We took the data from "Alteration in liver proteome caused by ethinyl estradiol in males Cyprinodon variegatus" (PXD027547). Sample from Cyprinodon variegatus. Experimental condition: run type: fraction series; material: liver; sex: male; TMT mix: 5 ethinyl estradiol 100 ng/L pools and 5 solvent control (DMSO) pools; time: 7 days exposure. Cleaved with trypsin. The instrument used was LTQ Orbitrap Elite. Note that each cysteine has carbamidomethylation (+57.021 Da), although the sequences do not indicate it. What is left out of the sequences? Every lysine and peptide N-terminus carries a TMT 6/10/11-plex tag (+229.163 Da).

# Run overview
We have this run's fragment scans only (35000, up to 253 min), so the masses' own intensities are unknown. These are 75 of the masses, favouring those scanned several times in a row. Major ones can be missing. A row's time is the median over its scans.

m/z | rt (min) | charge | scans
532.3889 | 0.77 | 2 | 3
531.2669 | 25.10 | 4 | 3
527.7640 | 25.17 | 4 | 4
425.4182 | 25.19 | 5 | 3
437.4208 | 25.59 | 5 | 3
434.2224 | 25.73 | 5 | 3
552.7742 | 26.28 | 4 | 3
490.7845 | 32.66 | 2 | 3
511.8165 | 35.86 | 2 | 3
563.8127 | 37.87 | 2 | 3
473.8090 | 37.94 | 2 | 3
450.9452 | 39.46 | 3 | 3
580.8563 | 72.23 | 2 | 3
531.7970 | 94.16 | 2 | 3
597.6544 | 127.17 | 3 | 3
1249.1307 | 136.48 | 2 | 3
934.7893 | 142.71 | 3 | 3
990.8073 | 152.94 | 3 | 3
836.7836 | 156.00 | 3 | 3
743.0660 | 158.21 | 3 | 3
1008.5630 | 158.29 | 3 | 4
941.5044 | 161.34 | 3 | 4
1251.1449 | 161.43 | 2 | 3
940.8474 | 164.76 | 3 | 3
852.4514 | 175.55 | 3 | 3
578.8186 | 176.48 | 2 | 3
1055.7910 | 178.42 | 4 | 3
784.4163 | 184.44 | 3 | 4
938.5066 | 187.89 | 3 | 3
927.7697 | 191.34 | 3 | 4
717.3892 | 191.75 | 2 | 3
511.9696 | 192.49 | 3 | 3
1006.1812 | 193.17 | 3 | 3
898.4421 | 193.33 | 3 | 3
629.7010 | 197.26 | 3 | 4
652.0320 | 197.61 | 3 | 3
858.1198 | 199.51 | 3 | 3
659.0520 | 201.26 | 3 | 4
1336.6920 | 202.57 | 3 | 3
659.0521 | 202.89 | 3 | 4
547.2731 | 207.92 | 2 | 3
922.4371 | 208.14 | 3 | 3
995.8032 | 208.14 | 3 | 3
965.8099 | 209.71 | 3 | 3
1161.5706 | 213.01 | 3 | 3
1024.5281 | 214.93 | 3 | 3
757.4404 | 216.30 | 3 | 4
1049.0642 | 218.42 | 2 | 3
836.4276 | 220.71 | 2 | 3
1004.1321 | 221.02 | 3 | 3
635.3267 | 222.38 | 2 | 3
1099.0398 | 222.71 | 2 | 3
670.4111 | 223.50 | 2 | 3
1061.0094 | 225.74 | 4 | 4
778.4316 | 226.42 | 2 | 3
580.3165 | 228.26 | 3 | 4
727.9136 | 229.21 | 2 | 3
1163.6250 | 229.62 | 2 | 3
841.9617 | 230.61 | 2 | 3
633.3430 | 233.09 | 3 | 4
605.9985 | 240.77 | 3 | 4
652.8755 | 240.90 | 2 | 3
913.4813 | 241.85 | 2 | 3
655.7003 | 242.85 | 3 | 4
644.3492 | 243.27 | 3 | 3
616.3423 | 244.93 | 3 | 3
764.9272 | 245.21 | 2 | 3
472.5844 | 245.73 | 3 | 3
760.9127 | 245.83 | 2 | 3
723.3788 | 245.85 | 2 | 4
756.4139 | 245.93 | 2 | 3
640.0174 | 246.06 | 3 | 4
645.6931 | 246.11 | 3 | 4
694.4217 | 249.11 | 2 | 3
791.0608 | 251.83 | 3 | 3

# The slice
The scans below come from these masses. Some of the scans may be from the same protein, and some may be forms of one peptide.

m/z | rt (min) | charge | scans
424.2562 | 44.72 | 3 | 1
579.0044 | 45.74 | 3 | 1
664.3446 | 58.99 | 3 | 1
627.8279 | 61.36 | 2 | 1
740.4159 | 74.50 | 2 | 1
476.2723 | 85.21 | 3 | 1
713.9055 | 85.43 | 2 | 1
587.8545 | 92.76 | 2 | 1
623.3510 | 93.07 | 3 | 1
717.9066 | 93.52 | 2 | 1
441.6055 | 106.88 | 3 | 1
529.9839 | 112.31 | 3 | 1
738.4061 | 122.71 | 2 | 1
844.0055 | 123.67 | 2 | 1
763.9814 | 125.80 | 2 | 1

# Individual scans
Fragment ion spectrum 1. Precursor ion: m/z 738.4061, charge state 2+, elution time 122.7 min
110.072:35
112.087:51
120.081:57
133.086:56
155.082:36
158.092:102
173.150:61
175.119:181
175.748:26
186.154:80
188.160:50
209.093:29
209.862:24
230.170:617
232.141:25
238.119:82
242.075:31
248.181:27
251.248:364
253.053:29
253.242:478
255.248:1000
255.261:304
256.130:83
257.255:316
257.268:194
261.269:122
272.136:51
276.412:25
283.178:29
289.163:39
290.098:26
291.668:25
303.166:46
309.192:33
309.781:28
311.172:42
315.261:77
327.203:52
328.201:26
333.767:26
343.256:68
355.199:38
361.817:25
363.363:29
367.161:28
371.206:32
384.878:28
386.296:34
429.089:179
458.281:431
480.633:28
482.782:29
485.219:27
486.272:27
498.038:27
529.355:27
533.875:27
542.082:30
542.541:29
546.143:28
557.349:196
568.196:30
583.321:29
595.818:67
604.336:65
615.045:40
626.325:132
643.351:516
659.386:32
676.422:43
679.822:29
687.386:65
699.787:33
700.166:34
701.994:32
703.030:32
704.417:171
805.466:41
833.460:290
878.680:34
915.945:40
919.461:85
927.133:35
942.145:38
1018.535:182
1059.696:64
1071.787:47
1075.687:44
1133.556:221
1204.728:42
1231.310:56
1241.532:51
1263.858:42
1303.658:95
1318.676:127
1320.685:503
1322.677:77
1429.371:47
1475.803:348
Possible peptides:
- IDVFEPGTVGGR (99%)
Peak annotations: 112.087 (immonium R-NH3) | 120.081 (immonium F) | 158.092 (y1-NH3) | 175.119 (y1) | 230.170 (cleaved tag) | 232.141 (y2) | 238.119 (int(PGT-H2O)) | 256.130 (int(PGT)) | 272.136 (y3-NH3) | 289.163 (y3) | 315.261 (a1) | 343.256 (b1) | 355.199 (int(PGTV)) | 371.206 (y4-NH3) | 458.281 (b2) | 529.355 (a3) | 557.349 (b3) | 626.325 (y7-NH3) | 643.351 (y7) | 676.422 (a4) | 704.417 (b4) | 805.466 (a5) | 833.460 (b5) | 919.461 (y9) | 1018.535 (y10) | 1133.556 (y11) | 1475.803 (precursor)

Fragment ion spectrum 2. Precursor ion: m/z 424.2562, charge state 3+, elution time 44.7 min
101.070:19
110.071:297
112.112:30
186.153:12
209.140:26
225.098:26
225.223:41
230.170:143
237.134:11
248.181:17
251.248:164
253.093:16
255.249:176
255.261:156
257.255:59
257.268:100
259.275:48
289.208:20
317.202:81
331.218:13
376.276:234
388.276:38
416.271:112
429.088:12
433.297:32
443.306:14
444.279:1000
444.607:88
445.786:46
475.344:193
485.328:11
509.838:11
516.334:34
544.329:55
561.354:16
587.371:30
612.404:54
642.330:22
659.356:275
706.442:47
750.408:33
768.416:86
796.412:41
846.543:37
Possible peptides:
- SVQDHVK (99%)
Peak annotations: 101.070 (immonium Q) | 110.071 (immonium H) | 230.170 (cleaved tag) | 289.208 (a1) | 317.202 (b1) | 376.276 (y1) | 388.276 (a2) | 416.271 (b2) | 475.344 (y2) | 516.334 (a3) | 544.329 (b3) | 612.404 (y3) | 642.330 (b4-NH3) | 659.356 (b4) | 768.416 (a5) | 796.412 (b5)

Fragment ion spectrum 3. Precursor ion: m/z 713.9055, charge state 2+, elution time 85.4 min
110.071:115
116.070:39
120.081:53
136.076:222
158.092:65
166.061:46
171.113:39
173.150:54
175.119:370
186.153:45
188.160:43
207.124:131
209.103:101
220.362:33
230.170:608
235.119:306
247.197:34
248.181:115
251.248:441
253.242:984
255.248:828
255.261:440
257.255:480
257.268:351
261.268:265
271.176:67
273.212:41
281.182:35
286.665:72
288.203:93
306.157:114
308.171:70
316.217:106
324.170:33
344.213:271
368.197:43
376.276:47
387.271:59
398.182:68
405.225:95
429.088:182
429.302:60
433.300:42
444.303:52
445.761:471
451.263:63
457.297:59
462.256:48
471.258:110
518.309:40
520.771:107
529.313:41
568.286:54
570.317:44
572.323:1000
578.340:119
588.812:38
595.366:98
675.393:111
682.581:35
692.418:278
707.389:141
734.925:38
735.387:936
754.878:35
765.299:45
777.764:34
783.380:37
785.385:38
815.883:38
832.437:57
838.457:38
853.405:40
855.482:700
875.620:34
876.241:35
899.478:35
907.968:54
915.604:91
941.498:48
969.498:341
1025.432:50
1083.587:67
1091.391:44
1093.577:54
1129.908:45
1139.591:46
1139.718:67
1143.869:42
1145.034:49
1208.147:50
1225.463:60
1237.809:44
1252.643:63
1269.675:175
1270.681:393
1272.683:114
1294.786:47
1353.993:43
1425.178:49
Possible peptides:
- NLDYPHAVLR (99%)
Peak annotations: 110.071 (immonium H) | 136.076 (immonium Y) | 158.092 (y1-NH3) | 175.119 (y1) | 230.170 (cleaved tag) | 271.176 (y2-NH3) | 288.203 (y2) | 306.157 (int(PHA)) | 308.171 (int(HAV)) | 316.217 (a1) | 344.213 (b1) | 387.271 (y3) | 398.182 (int(YPH)) | 405.225 (int(PHAV)) | 429.302 (a2) | 457.297 (b2) | 518.309 (int(PHAVL)) | 520.771 (b7++) | 572.323 (b3) | 578.340 (y5-NH3) | 595.366 (y5) | 675.393 (y6-NH3) | 692.418 (y6) | 707.389 (a4) | 735.387 (b4) | 832.437 (b5) | 838.457 (y7-NH3) | 855.482 (y7) | 941.498 (a6) | 969.498 (b6) | 1083.587 (y9)

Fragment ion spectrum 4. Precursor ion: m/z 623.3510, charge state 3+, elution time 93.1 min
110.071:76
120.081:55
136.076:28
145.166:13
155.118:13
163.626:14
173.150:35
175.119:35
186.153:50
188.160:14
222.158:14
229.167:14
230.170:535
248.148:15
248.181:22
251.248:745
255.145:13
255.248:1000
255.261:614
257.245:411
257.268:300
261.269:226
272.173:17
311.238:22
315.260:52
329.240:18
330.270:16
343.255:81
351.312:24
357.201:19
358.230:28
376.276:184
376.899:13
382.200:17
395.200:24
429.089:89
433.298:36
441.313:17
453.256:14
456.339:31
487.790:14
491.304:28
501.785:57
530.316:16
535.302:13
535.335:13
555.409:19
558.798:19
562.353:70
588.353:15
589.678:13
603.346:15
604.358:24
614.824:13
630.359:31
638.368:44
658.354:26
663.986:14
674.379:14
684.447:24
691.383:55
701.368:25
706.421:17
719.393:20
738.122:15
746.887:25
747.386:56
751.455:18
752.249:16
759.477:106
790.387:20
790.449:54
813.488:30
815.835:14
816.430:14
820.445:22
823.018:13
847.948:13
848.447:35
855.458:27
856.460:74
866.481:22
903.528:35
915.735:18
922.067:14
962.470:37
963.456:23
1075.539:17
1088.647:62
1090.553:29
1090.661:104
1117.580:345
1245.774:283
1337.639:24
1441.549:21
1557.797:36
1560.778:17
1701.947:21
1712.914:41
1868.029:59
Possible peptides:
- GKDQDDIFDK (90%)
Peak annotations: 120.081 (immonium F) | 230.170 (cleaved tag) | 376.276 (y1) | 491.304 (y2) | 501.785 (b5++) | 638.368 (y3) | 746.887 (b9++) | 751.455 (y4) | 759.477 (b3) | 866.481 (y5) | 1117.580 (b6) | 1868.029 (precursor)

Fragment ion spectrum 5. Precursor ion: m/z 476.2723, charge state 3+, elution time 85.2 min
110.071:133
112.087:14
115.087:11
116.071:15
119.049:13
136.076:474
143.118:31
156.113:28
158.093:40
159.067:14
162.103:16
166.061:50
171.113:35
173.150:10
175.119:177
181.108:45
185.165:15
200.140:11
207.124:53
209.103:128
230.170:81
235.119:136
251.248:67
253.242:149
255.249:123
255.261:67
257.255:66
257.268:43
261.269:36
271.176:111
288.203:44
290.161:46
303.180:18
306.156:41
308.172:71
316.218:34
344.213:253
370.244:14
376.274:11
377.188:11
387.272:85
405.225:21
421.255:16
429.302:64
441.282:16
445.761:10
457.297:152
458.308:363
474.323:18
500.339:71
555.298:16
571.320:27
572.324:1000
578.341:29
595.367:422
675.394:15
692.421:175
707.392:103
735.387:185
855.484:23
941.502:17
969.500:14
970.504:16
The same neutral mass as scan 3, at another charge and at about the same time. Recurring here: scan 3's b4, b6, y1, y2, y3, y5, y6 and y7.
Possible peptides:
- NLDYPHAVLR (99%)
Peak annotations: 110.071 (immonium H) | 112.087 (immonium R-NH3) | 136.076 (immonium Y) | 143.118 (int(AV-CO)) | 158.093 (y1-NH3) | 171.113 (int(AV)) | 175.119 (y1) | 181.108 (int(HA-CO)) | 207.124 (int(PH-CO)) | 209.103 (int(HA)) | 230.170 (cleaved tag) | 235.119 (int(PH)) | 271.176 (y2-NH3) | 288.203 (y2) | 306.156 (int(PHA)) | 308.172 (int(HAV)) | 316.218 (a1) | 344.213 (b1) | 370.244 (y3-NH3) | 387.272 (y3) | 405.225 (int(PHAV)) | 421.255 (int(HAVL)) | 429.302 (a2) | 441.282 (y4-NH3) | 457.297 (b2) | 458.308 (y4) | 555.298 (b3-NH3) | 572.324 (b3) | 578.341 (y5-NH3) | 595.367 (y5) | 675.394 (y6-NH3) | 692.421 (y6) | 707.392 (a4) | 735.387 (b4) | 855.484 (y7) | 941.502 (a6) | 969.500 (b6) | 970.504 (y8)

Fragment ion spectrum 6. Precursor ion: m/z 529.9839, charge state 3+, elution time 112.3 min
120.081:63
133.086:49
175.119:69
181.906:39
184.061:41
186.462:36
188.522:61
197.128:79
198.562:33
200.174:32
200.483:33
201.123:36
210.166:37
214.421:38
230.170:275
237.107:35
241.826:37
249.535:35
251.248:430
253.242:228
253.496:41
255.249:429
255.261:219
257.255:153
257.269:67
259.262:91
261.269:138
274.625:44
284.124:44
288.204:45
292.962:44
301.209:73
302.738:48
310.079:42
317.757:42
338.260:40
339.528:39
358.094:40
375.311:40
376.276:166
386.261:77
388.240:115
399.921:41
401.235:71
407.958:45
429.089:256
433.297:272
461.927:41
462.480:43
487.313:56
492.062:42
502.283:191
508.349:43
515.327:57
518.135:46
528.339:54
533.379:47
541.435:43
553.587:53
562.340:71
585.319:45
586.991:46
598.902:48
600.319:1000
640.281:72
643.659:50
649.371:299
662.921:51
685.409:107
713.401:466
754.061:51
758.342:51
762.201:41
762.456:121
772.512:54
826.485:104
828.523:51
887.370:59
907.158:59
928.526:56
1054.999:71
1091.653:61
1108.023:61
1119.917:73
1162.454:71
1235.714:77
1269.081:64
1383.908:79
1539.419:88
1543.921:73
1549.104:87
Possible peptides:
- ASPDLIISEGK (99%)
Peak annotations: 230.170 (cleaved tag) | 301.209 (b1) | 376.276 (y1) | 388.240 (b2) | 433.297 (y2) | 562.340 (y3) | 600.319 (b4) | 649.371 (y4) | 685.409 (a5) | 713.401 (b5) | 762.456 (y5) | 826.485 (b6)

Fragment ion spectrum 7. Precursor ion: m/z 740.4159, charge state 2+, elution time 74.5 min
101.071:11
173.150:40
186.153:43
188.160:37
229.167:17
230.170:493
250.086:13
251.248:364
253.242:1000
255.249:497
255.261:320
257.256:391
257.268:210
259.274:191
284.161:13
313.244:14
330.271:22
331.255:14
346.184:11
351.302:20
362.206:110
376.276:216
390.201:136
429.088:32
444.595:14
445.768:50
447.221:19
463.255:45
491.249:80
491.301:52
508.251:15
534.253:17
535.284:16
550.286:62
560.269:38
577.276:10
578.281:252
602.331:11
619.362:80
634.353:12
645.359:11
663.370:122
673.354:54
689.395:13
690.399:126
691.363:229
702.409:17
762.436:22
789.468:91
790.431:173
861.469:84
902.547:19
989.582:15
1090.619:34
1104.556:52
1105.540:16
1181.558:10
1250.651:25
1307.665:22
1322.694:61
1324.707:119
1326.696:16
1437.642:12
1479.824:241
Possible peptides:
- CTSIVAQDK (99%)
Peak annotations: 101.071 (immonium Q) | 230.170 (cleaved tag) | 362.206 (a1) | 376.276 (y1) | 390.201 (b1) | 463.255 (a2) | 491.249 (b2) | 491.301 (y2) | 550.286 (a3) | 560.269 (b3-H2O) | 578.281 (b3) | 602.331 (y3-NH3) | 619.362 (y3) | 663.370 (a4) | 673.354 (b4-H2O) | 690.399 (y4) | 691.363 (b4) | 762.436 (a5) | 789.468 (y5) | 790.431 (b5) | 861.469 (b6) | 902.547 (y6) | 989.582 (y7) | 1104.556 (b8) | 1479.824 (precursor)

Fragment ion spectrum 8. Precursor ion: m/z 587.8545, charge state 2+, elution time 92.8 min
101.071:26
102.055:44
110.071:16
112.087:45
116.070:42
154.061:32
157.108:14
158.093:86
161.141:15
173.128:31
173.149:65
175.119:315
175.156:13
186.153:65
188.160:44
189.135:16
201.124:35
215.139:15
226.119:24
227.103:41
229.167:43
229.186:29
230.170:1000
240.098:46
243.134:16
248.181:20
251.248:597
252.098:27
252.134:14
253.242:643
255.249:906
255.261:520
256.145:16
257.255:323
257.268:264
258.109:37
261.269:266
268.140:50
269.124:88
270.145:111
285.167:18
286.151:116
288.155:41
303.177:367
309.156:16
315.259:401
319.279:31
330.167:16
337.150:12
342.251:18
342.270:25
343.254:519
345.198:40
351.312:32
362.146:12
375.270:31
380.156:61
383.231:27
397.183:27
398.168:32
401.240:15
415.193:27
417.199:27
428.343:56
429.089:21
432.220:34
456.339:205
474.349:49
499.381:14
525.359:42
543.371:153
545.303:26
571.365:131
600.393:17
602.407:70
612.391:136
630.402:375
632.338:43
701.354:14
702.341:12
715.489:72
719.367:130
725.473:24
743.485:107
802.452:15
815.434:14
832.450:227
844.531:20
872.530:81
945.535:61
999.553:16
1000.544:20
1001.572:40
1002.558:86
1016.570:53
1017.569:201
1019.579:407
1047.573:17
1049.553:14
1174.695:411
Possible peptides:
- IISSIEQR (99%)
Peak annotations: 101.071 (immonium Q) | 102.055 (immonium E) | 112.087 (immonium R-NH3) | 157.108 (y1-H2O) | 158.093 (y1-NH3) | 175.119 (y1) | 230.170 (cleaved tag) | 270.145 (int(ISS-H2O)) | 285.167 (y2-H2O) | 286.151 (y2-NH3) | 288.155 (int(ISS)) | 303.177 (y2) | 315.259 (a1) | 330.167 (int(SIE)) | 343.254 (b1) | 401.240 (int(ISSI)) | 415.193 (y3-NH3) | 417.199 (int(SSIE)) | 428.343 (a2) | 432.220 (y3) | 456.339 (b2) | 525.359 (b3-H2O) | 543.371 (b3) | 545.303 (y4) | 602.407 (a4) | 612.391 (b4-H2O) | 630.402 (b4) | 632.338 (y5) | 701.354 (y6-H2O) | 702.341 (y6-NH3) | 715.489 (a5) | 719.367 (y6) | 725.473 (b5-H2O) | 743.485 (b5) | 832.450 (y7) | 844.531 (a6) | 872.530 (b6) | 1174.695 (precursor)

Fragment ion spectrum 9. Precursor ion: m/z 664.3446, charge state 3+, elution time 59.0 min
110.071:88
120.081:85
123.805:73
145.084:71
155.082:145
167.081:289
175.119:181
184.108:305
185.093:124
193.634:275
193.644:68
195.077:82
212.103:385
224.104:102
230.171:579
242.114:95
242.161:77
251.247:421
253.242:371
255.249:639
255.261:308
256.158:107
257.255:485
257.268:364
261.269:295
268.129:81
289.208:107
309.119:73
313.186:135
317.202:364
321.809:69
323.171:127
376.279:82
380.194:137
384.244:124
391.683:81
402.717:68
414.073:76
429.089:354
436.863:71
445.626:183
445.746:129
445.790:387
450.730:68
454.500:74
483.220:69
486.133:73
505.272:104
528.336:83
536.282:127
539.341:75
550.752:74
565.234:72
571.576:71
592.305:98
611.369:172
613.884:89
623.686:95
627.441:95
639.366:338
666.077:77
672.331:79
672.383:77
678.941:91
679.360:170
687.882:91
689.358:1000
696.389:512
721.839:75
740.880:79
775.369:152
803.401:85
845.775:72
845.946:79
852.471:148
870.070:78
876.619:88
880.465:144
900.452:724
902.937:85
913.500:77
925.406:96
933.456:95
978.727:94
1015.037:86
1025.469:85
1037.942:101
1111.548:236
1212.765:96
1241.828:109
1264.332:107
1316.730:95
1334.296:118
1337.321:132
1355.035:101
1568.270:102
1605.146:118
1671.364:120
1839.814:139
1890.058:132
Possible peptides:
- SPPQGPSPNPNPSTQTR (99%)
Peak annotations: 175.119 (y1) | 224.104 (int(GPS-H2O)) | 230.171 (cleaved tag) | 242.114 (int(GPS)) | 289.208 (a1) | 317.202 (b1) | 323.171 (int(PPQ)) | 380.194 (int(PPQG)) | 450.730 (y8++) | 505.272 (y4) | 592.305 (y5) | 611.369 (a4) | 639.366 (b4) | 672.331 (y6-NH3) | 679.360 (b5-NH3) | 689.358 (y6) | 696.389 (b5) | 803.401 (y7) | 880.465 (b7) | 900.452 (y8) | 1111.548 (y10)

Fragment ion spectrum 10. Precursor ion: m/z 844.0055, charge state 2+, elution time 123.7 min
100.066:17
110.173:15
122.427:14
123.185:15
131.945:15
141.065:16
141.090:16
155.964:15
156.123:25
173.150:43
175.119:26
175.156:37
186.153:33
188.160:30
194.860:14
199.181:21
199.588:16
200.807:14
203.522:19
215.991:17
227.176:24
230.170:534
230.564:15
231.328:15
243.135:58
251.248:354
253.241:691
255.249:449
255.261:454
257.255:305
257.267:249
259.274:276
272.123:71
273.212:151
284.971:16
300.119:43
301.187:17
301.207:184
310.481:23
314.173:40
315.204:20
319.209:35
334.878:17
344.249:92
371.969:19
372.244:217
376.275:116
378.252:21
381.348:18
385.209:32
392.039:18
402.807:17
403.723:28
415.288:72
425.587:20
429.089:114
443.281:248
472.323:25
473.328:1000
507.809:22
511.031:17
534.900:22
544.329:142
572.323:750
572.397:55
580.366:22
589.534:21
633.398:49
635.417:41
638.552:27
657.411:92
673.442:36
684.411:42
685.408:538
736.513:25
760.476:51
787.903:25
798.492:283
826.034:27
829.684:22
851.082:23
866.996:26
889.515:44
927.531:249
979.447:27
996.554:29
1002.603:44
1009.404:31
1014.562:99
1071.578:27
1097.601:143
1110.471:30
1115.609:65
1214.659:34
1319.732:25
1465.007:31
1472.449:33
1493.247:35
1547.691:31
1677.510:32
Possible peptides:
- AAAEIIESTVPK (99%)
Peak annotations: 199.181 (int(II-CO)) | 227.176 (int(II)) | 230.170 (cleaved tag) | 243.135 (int(EI)) | 272.123 (int(AAE)) | 273.212 (a1) | 301.207 (b1) | 314.173 (int(AEI)) | 344.249 (a2) | 372.244 (b2) | 376.275 (y1) | 385.209 (int(AAEI)) | 415.288 (a3) | 443.281 (b3) | 473.328 (y2) | 544.329 (a4) | 572.323 (b4) | 572.397 (y3) | 657.411 (a5) | 673.442 (y4) | 685.408 (b5) | 760.476 (y5) | 798.492 (b6) | 889.515 (y6) | 927.531 (b7) | 996.554 (b8-H2O) | 1002.603 (y7) | 1014.562 (b8) | 1097.601 (b9-H2O) | 1115.609 (b9)

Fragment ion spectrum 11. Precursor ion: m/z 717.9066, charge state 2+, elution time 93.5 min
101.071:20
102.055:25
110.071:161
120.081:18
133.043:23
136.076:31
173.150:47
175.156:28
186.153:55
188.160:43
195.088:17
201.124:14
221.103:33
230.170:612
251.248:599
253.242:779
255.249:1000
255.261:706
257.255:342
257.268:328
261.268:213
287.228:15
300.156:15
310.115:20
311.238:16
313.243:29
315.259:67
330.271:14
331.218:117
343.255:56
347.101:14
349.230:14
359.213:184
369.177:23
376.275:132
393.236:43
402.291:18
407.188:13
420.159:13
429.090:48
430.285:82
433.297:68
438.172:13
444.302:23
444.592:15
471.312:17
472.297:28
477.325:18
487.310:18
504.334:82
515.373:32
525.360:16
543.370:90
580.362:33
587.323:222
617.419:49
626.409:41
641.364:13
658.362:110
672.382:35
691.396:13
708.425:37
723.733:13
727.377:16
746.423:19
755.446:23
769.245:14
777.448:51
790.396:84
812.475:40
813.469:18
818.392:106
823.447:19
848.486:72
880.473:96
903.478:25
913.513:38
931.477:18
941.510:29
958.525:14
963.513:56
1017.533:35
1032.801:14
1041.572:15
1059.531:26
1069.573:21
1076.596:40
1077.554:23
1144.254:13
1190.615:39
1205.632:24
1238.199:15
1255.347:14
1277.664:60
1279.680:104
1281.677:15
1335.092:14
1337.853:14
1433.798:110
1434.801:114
Possible peptides:
- EIDACLQK (99%)
Peak annotations: 101.071 (immonium Q) | 102.055 (immonium E) | 133.043 (immonium C(cam)) | 230.170 (cleaved tag) | 331.218 (a1) | 359.213 (b1) | 376.275 (y1) | 444.302 (a2) | 472.297 (b2) | 487.310 (y2-NH3) | 504.334 (y2) | 587.323 (b3) | 617.419 (y3) | 658.362 (b4) | 777.448 (y4) | 790.396 (a5) | 818.392 (b5) | 848.486 (y5) | 903.478 (a6) | 931.477 (b6) | 963.513 (y6) | 1059.531 (b7) | 1076.596 (y7) | 1434.801 (precursor)

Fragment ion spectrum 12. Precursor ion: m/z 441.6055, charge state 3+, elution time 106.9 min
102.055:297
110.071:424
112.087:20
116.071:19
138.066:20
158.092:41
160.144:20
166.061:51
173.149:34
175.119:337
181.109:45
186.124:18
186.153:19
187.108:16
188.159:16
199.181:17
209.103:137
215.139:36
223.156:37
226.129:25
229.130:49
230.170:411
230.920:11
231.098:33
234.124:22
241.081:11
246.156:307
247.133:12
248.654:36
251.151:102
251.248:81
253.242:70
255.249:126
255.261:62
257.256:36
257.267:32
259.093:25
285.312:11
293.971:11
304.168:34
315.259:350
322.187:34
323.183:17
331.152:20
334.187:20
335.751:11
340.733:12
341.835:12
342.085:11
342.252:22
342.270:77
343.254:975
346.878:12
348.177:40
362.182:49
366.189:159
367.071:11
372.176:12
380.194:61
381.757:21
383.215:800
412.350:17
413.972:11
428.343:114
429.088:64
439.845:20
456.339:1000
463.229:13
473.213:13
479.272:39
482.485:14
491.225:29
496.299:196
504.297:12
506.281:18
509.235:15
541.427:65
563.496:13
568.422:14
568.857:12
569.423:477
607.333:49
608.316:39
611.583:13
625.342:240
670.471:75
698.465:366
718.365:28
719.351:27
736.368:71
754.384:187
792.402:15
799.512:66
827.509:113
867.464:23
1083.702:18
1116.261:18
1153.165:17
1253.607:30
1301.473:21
Possible peptides:
- ILLEELHAR (90%)
- IILEELHAR (5%)
Mass alone cannot separate the I and L versions.
Peak annotations, taking the likeliest candidate: 102.055 (immonium E) | 110.071 (immonium H) | 112.087 (immonium R-NH3) | 158.092 (y1-NH3) | 175.119 (y1) | 181.109 (int(HA-CO)) | 209.103 (int(HA)) | 223.156 (int(LH-CO)) | 229.130 (y2-NH3) | 230.170 (cleaved tag) | 231.098 (int(EE-CO)) | 241.081 (int(EE-H2O)) | 246.156 (y2) | 248.654 (y4++) | 251.151 (int(LH)) | 259.093 (int(EE)) | 304.168 (y5-H2O++) | 315.259 (a1) | 322.187 (int(LHA)) | 343.254 (b1) | 362.182 (int(ELH-H2O)) | 366.189 (y3-NH3) | 372.176 (int(LEE)) | 380.194 (int(ELH)) | 383.215 (y3) | 428.343 (a2) | 456.339 (b2) | 479.272 (y4-NH3) | 496.299 (y4) | 509.235 (int(EELH)) | 541.427 (a3) | 569.423 (b3) | 607.333 (y5-H2O) | 608.316 (y5-NH3) | 625.342 (y5) | 670.471 (a4) | 698.465 (b4) | 736.368 (y6-H2O) | 754.384 (y6) | 799.512 (a5) | 827.509 (b5) | 867.464 (y7)

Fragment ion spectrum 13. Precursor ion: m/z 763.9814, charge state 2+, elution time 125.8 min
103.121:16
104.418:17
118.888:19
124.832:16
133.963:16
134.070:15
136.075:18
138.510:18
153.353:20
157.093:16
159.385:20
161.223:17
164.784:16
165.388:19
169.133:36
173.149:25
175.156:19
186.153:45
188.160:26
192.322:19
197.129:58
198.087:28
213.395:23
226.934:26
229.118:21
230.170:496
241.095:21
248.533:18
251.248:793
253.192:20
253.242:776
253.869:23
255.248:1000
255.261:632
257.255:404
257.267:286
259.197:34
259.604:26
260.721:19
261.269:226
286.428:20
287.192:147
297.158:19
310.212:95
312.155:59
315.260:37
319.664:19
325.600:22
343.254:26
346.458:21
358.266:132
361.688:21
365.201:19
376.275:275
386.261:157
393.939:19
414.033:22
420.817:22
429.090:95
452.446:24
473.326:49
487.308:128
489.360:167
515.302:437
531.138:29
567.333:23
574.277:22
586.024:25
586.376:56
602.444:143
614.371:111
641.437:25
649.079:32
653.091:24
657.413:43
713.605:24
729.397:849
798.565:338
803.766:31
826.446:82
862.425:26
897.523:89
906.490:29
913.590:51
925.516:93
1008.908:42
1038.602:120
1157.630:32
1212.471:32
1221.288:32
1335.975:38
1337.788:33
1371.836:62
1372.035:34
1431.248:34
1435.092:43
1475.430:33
Possible peptides:
- GVEVDPVLIK (99%)
Peak annotations: 230.170 (cleaved tag) | 259.197 (a1) | 287.192 (b1) | 310.212 (int(PVL)) | 312.155 (int(VDP)) | 358.266 (a2) | 376.275 (y1) | 386.261 (b2) | 487.308 (a3) | 489.360 (y2) | 515.302 (b3) | 586.376 (a4) | 602.444 (y3) | 614.371 (b4) | 729.397 (b5) | 798.565 (y5) | 826.446 (b6) | 897.523 (a7) | 913.590 (y6) | 925.516 (b7) | 1038.602 (b8)

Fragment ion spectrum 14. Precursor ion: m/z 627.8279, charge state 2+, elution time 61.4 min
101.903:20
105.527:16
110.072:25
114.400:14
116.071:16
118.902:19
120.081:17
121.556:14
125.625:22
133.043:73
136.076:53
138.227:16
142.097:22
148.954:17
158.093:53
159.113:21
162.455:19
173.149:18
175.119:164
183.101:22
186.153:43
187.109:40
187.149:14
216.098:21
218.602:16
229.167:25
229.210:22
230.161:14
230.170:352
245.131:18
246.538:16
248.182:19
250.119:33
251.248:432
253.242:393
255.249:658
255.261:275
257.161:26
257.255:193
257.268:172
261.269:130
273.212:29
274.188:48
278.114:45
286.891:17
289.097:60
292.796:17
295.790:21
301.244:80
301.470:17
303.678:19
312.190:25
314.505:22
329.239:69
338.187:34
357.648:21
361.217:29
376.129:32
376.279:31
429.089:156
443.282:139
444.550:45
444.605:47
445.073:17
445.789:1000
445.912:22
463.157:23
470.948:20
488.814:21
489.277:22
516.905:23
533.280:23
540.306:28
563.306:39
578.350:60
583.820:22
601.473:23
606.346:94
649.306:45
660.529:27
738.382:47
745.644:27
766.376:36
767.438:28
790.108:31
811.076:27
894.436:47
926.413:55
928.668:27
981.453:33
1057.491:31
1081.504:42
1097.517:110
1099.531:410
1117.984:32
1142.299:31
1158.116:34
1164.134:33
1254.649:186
Possible peptides:
- VNYCQSVR (90%)
Peak annotations: 133.043 (immonium C(cam)) | 136.076 (immonium Y) | 158.093 (y1-NH3) | 175.119 (y1) | 230.170 (cleaved tag) | 257.161 (y2-NH3) | 274.188 (y2) | 301.244 (a1) | 329.239 (b1) | 361.217 (y3) | 443.282 (b2) | 489.277 (y4) | 578.350 (a3) | 606.346 (b3) | 649.306 (y5) | 738.382 (a4) | 766.376 (b4) | 894.436 (b5) | 926.413 (y7) | 981.453 (b6) | 1254.649 (precursor)

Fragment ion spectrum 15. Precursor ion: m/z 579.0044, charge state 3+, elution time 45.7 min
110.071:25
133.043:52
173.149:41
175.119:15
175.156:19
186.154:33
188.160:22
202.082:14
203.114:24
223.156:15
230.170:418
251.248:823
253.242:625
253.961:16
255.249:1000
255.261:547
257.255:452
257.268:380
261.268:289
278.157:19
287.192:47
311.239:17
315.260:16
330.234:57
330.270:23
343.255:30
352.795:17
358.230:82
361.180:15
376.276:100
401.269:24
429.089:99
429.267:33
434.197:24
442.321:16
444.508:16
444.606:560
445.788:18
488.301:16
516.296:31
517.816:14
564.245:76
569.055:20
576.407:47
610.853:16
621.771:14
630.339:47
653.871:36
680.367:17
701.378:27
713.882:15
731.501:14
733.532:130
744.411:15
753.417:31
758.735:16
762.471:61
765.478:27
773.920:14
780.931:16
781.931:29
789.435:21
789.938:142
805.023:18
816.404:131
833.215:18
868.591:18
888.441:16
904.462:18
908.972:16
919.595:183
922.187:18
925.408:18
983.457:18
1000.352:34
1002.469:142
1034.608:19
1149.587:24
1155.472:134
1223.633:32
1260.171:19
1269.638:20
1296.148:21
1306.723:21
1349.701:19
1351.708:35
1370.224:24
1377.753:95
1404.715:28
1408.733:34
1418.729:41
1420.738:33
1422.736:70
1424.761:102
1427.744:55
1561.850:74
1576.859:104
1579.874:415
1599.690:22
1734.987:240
Possible peptides:
- GAASGGADADKK (90%)
Peak annotations: 230.170 (cleaved tag) | 287.192 (b1) | 330.234 (a2) | 358.230 (b2) | 376.276 (y1) | 401.269 (a3) | 429.267 (b3) | 488.301 (a4) | 516.296 (b4) | 517.816 (y5++) | 630.339 (b6) | 653.871 (y9++) | 680.367 (b11++) | 701.378 (b7) | 733.532 (y2) | 816.404 (b8) | 919.595 (y4) | 1002.469 (b10) | 1306.723 (y9) | 1734.987 (precursor)

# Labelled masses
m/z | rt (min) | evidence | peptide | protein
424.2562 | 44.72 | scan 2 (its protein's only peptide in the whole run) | SVQDHVK | Hydroxyacylglutathione hydrolase, mitochondrial (A0A3Q2DMT0) (rests on one peptide)
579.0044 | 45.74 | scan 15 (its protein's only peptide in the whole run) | GAASGGADADKK | Peptidyl-prolyl cis-trans isomerase (A0A3Q2CZ22) (rests on one peptide)
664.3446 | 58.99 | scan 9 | SPPQGPSPNPNPSTQTR | Dynamin-like GTPase OPA1, mitochondrial (A0A3Q2C9K0)
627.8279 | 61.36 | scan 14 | VNYCQSVR | Prenylcysteine oxidase 1 (A0A3Q2CIV7)
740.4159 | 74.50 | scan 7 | CTSIVAQDK | Acid ceramidase N-terminal domain-containing protein (A0A3Q2DD85)
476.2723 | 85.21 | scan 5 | NLDYPHAVLR | Acid ceramidase N-terminal domain-containing protein (A0A3Q2DD85)
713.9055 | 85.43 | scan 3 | NLDYPHAVLR | Acid ceramidase N-terminal domain-containing protein (A0A3Q2DD85)
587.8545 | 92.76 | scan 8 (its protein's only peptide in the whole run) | IISSIEQR | 14-3-3 protein epsilon (A0A3Q2CZL3) (rests on one peptide)
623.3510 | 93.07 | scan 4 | GKDQDDIFDK | Dynamin-like GTPase OPA1, mitochondrial (A0A3Q2C9K0)
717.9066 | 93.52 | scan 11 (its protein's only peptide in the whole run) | EIDACLQK | unspecific monooxygenase (A0A3Q2CTM9) (rests on one peptide)
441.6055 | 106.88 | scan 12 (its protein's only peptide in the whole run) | ILLEELHAR | UDP-glucuronosyltransferase (A0A3Q2CS43) (rests on one peptide)
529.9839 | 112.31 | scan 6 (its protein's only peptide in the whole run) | ASPDLIISEGK | Rhodanese domain-containing protein (A0A3Q2CBY0) (rests on one peptide)
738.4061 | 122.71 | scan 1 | IDVFEPGTVGGR | Prenylcysteine oxidase 1 (A0A3Q2CIV7)
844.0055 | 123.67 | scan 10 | AAAEIIESTVPK | Acid ceramidase N-terminal domain-containing protein (A0A3Q2DD85)
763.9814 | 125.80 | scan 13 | GVEVDPVLIK | Dynamin-like GTPase OPA1, mitochondrial (A0A3Q2C9K0)

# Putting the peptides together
- Scans 1 and 14: 2 peptides of Prenylcysteine oxidase 1 (A0A3Q2CIV7). These scans cover residues 61-72 and 221-228 of its 507 residues.
- Scans 3, 5, 7 and 10: 3 peptides of Acid ceramidase N-terminal domain-containing protein (A0A3Q2DD85). These scans cover residues 61-72, 124-132 and 141-150 of its 174 residues.
- Scans 4, 9 and 13: 3 peptides of Dynamin-like GTPase OPA1, mitochondrial (A0A3Q2C9K0). These scans cover residues 263-279, 762-771 and 897-906 of its 1032 residues.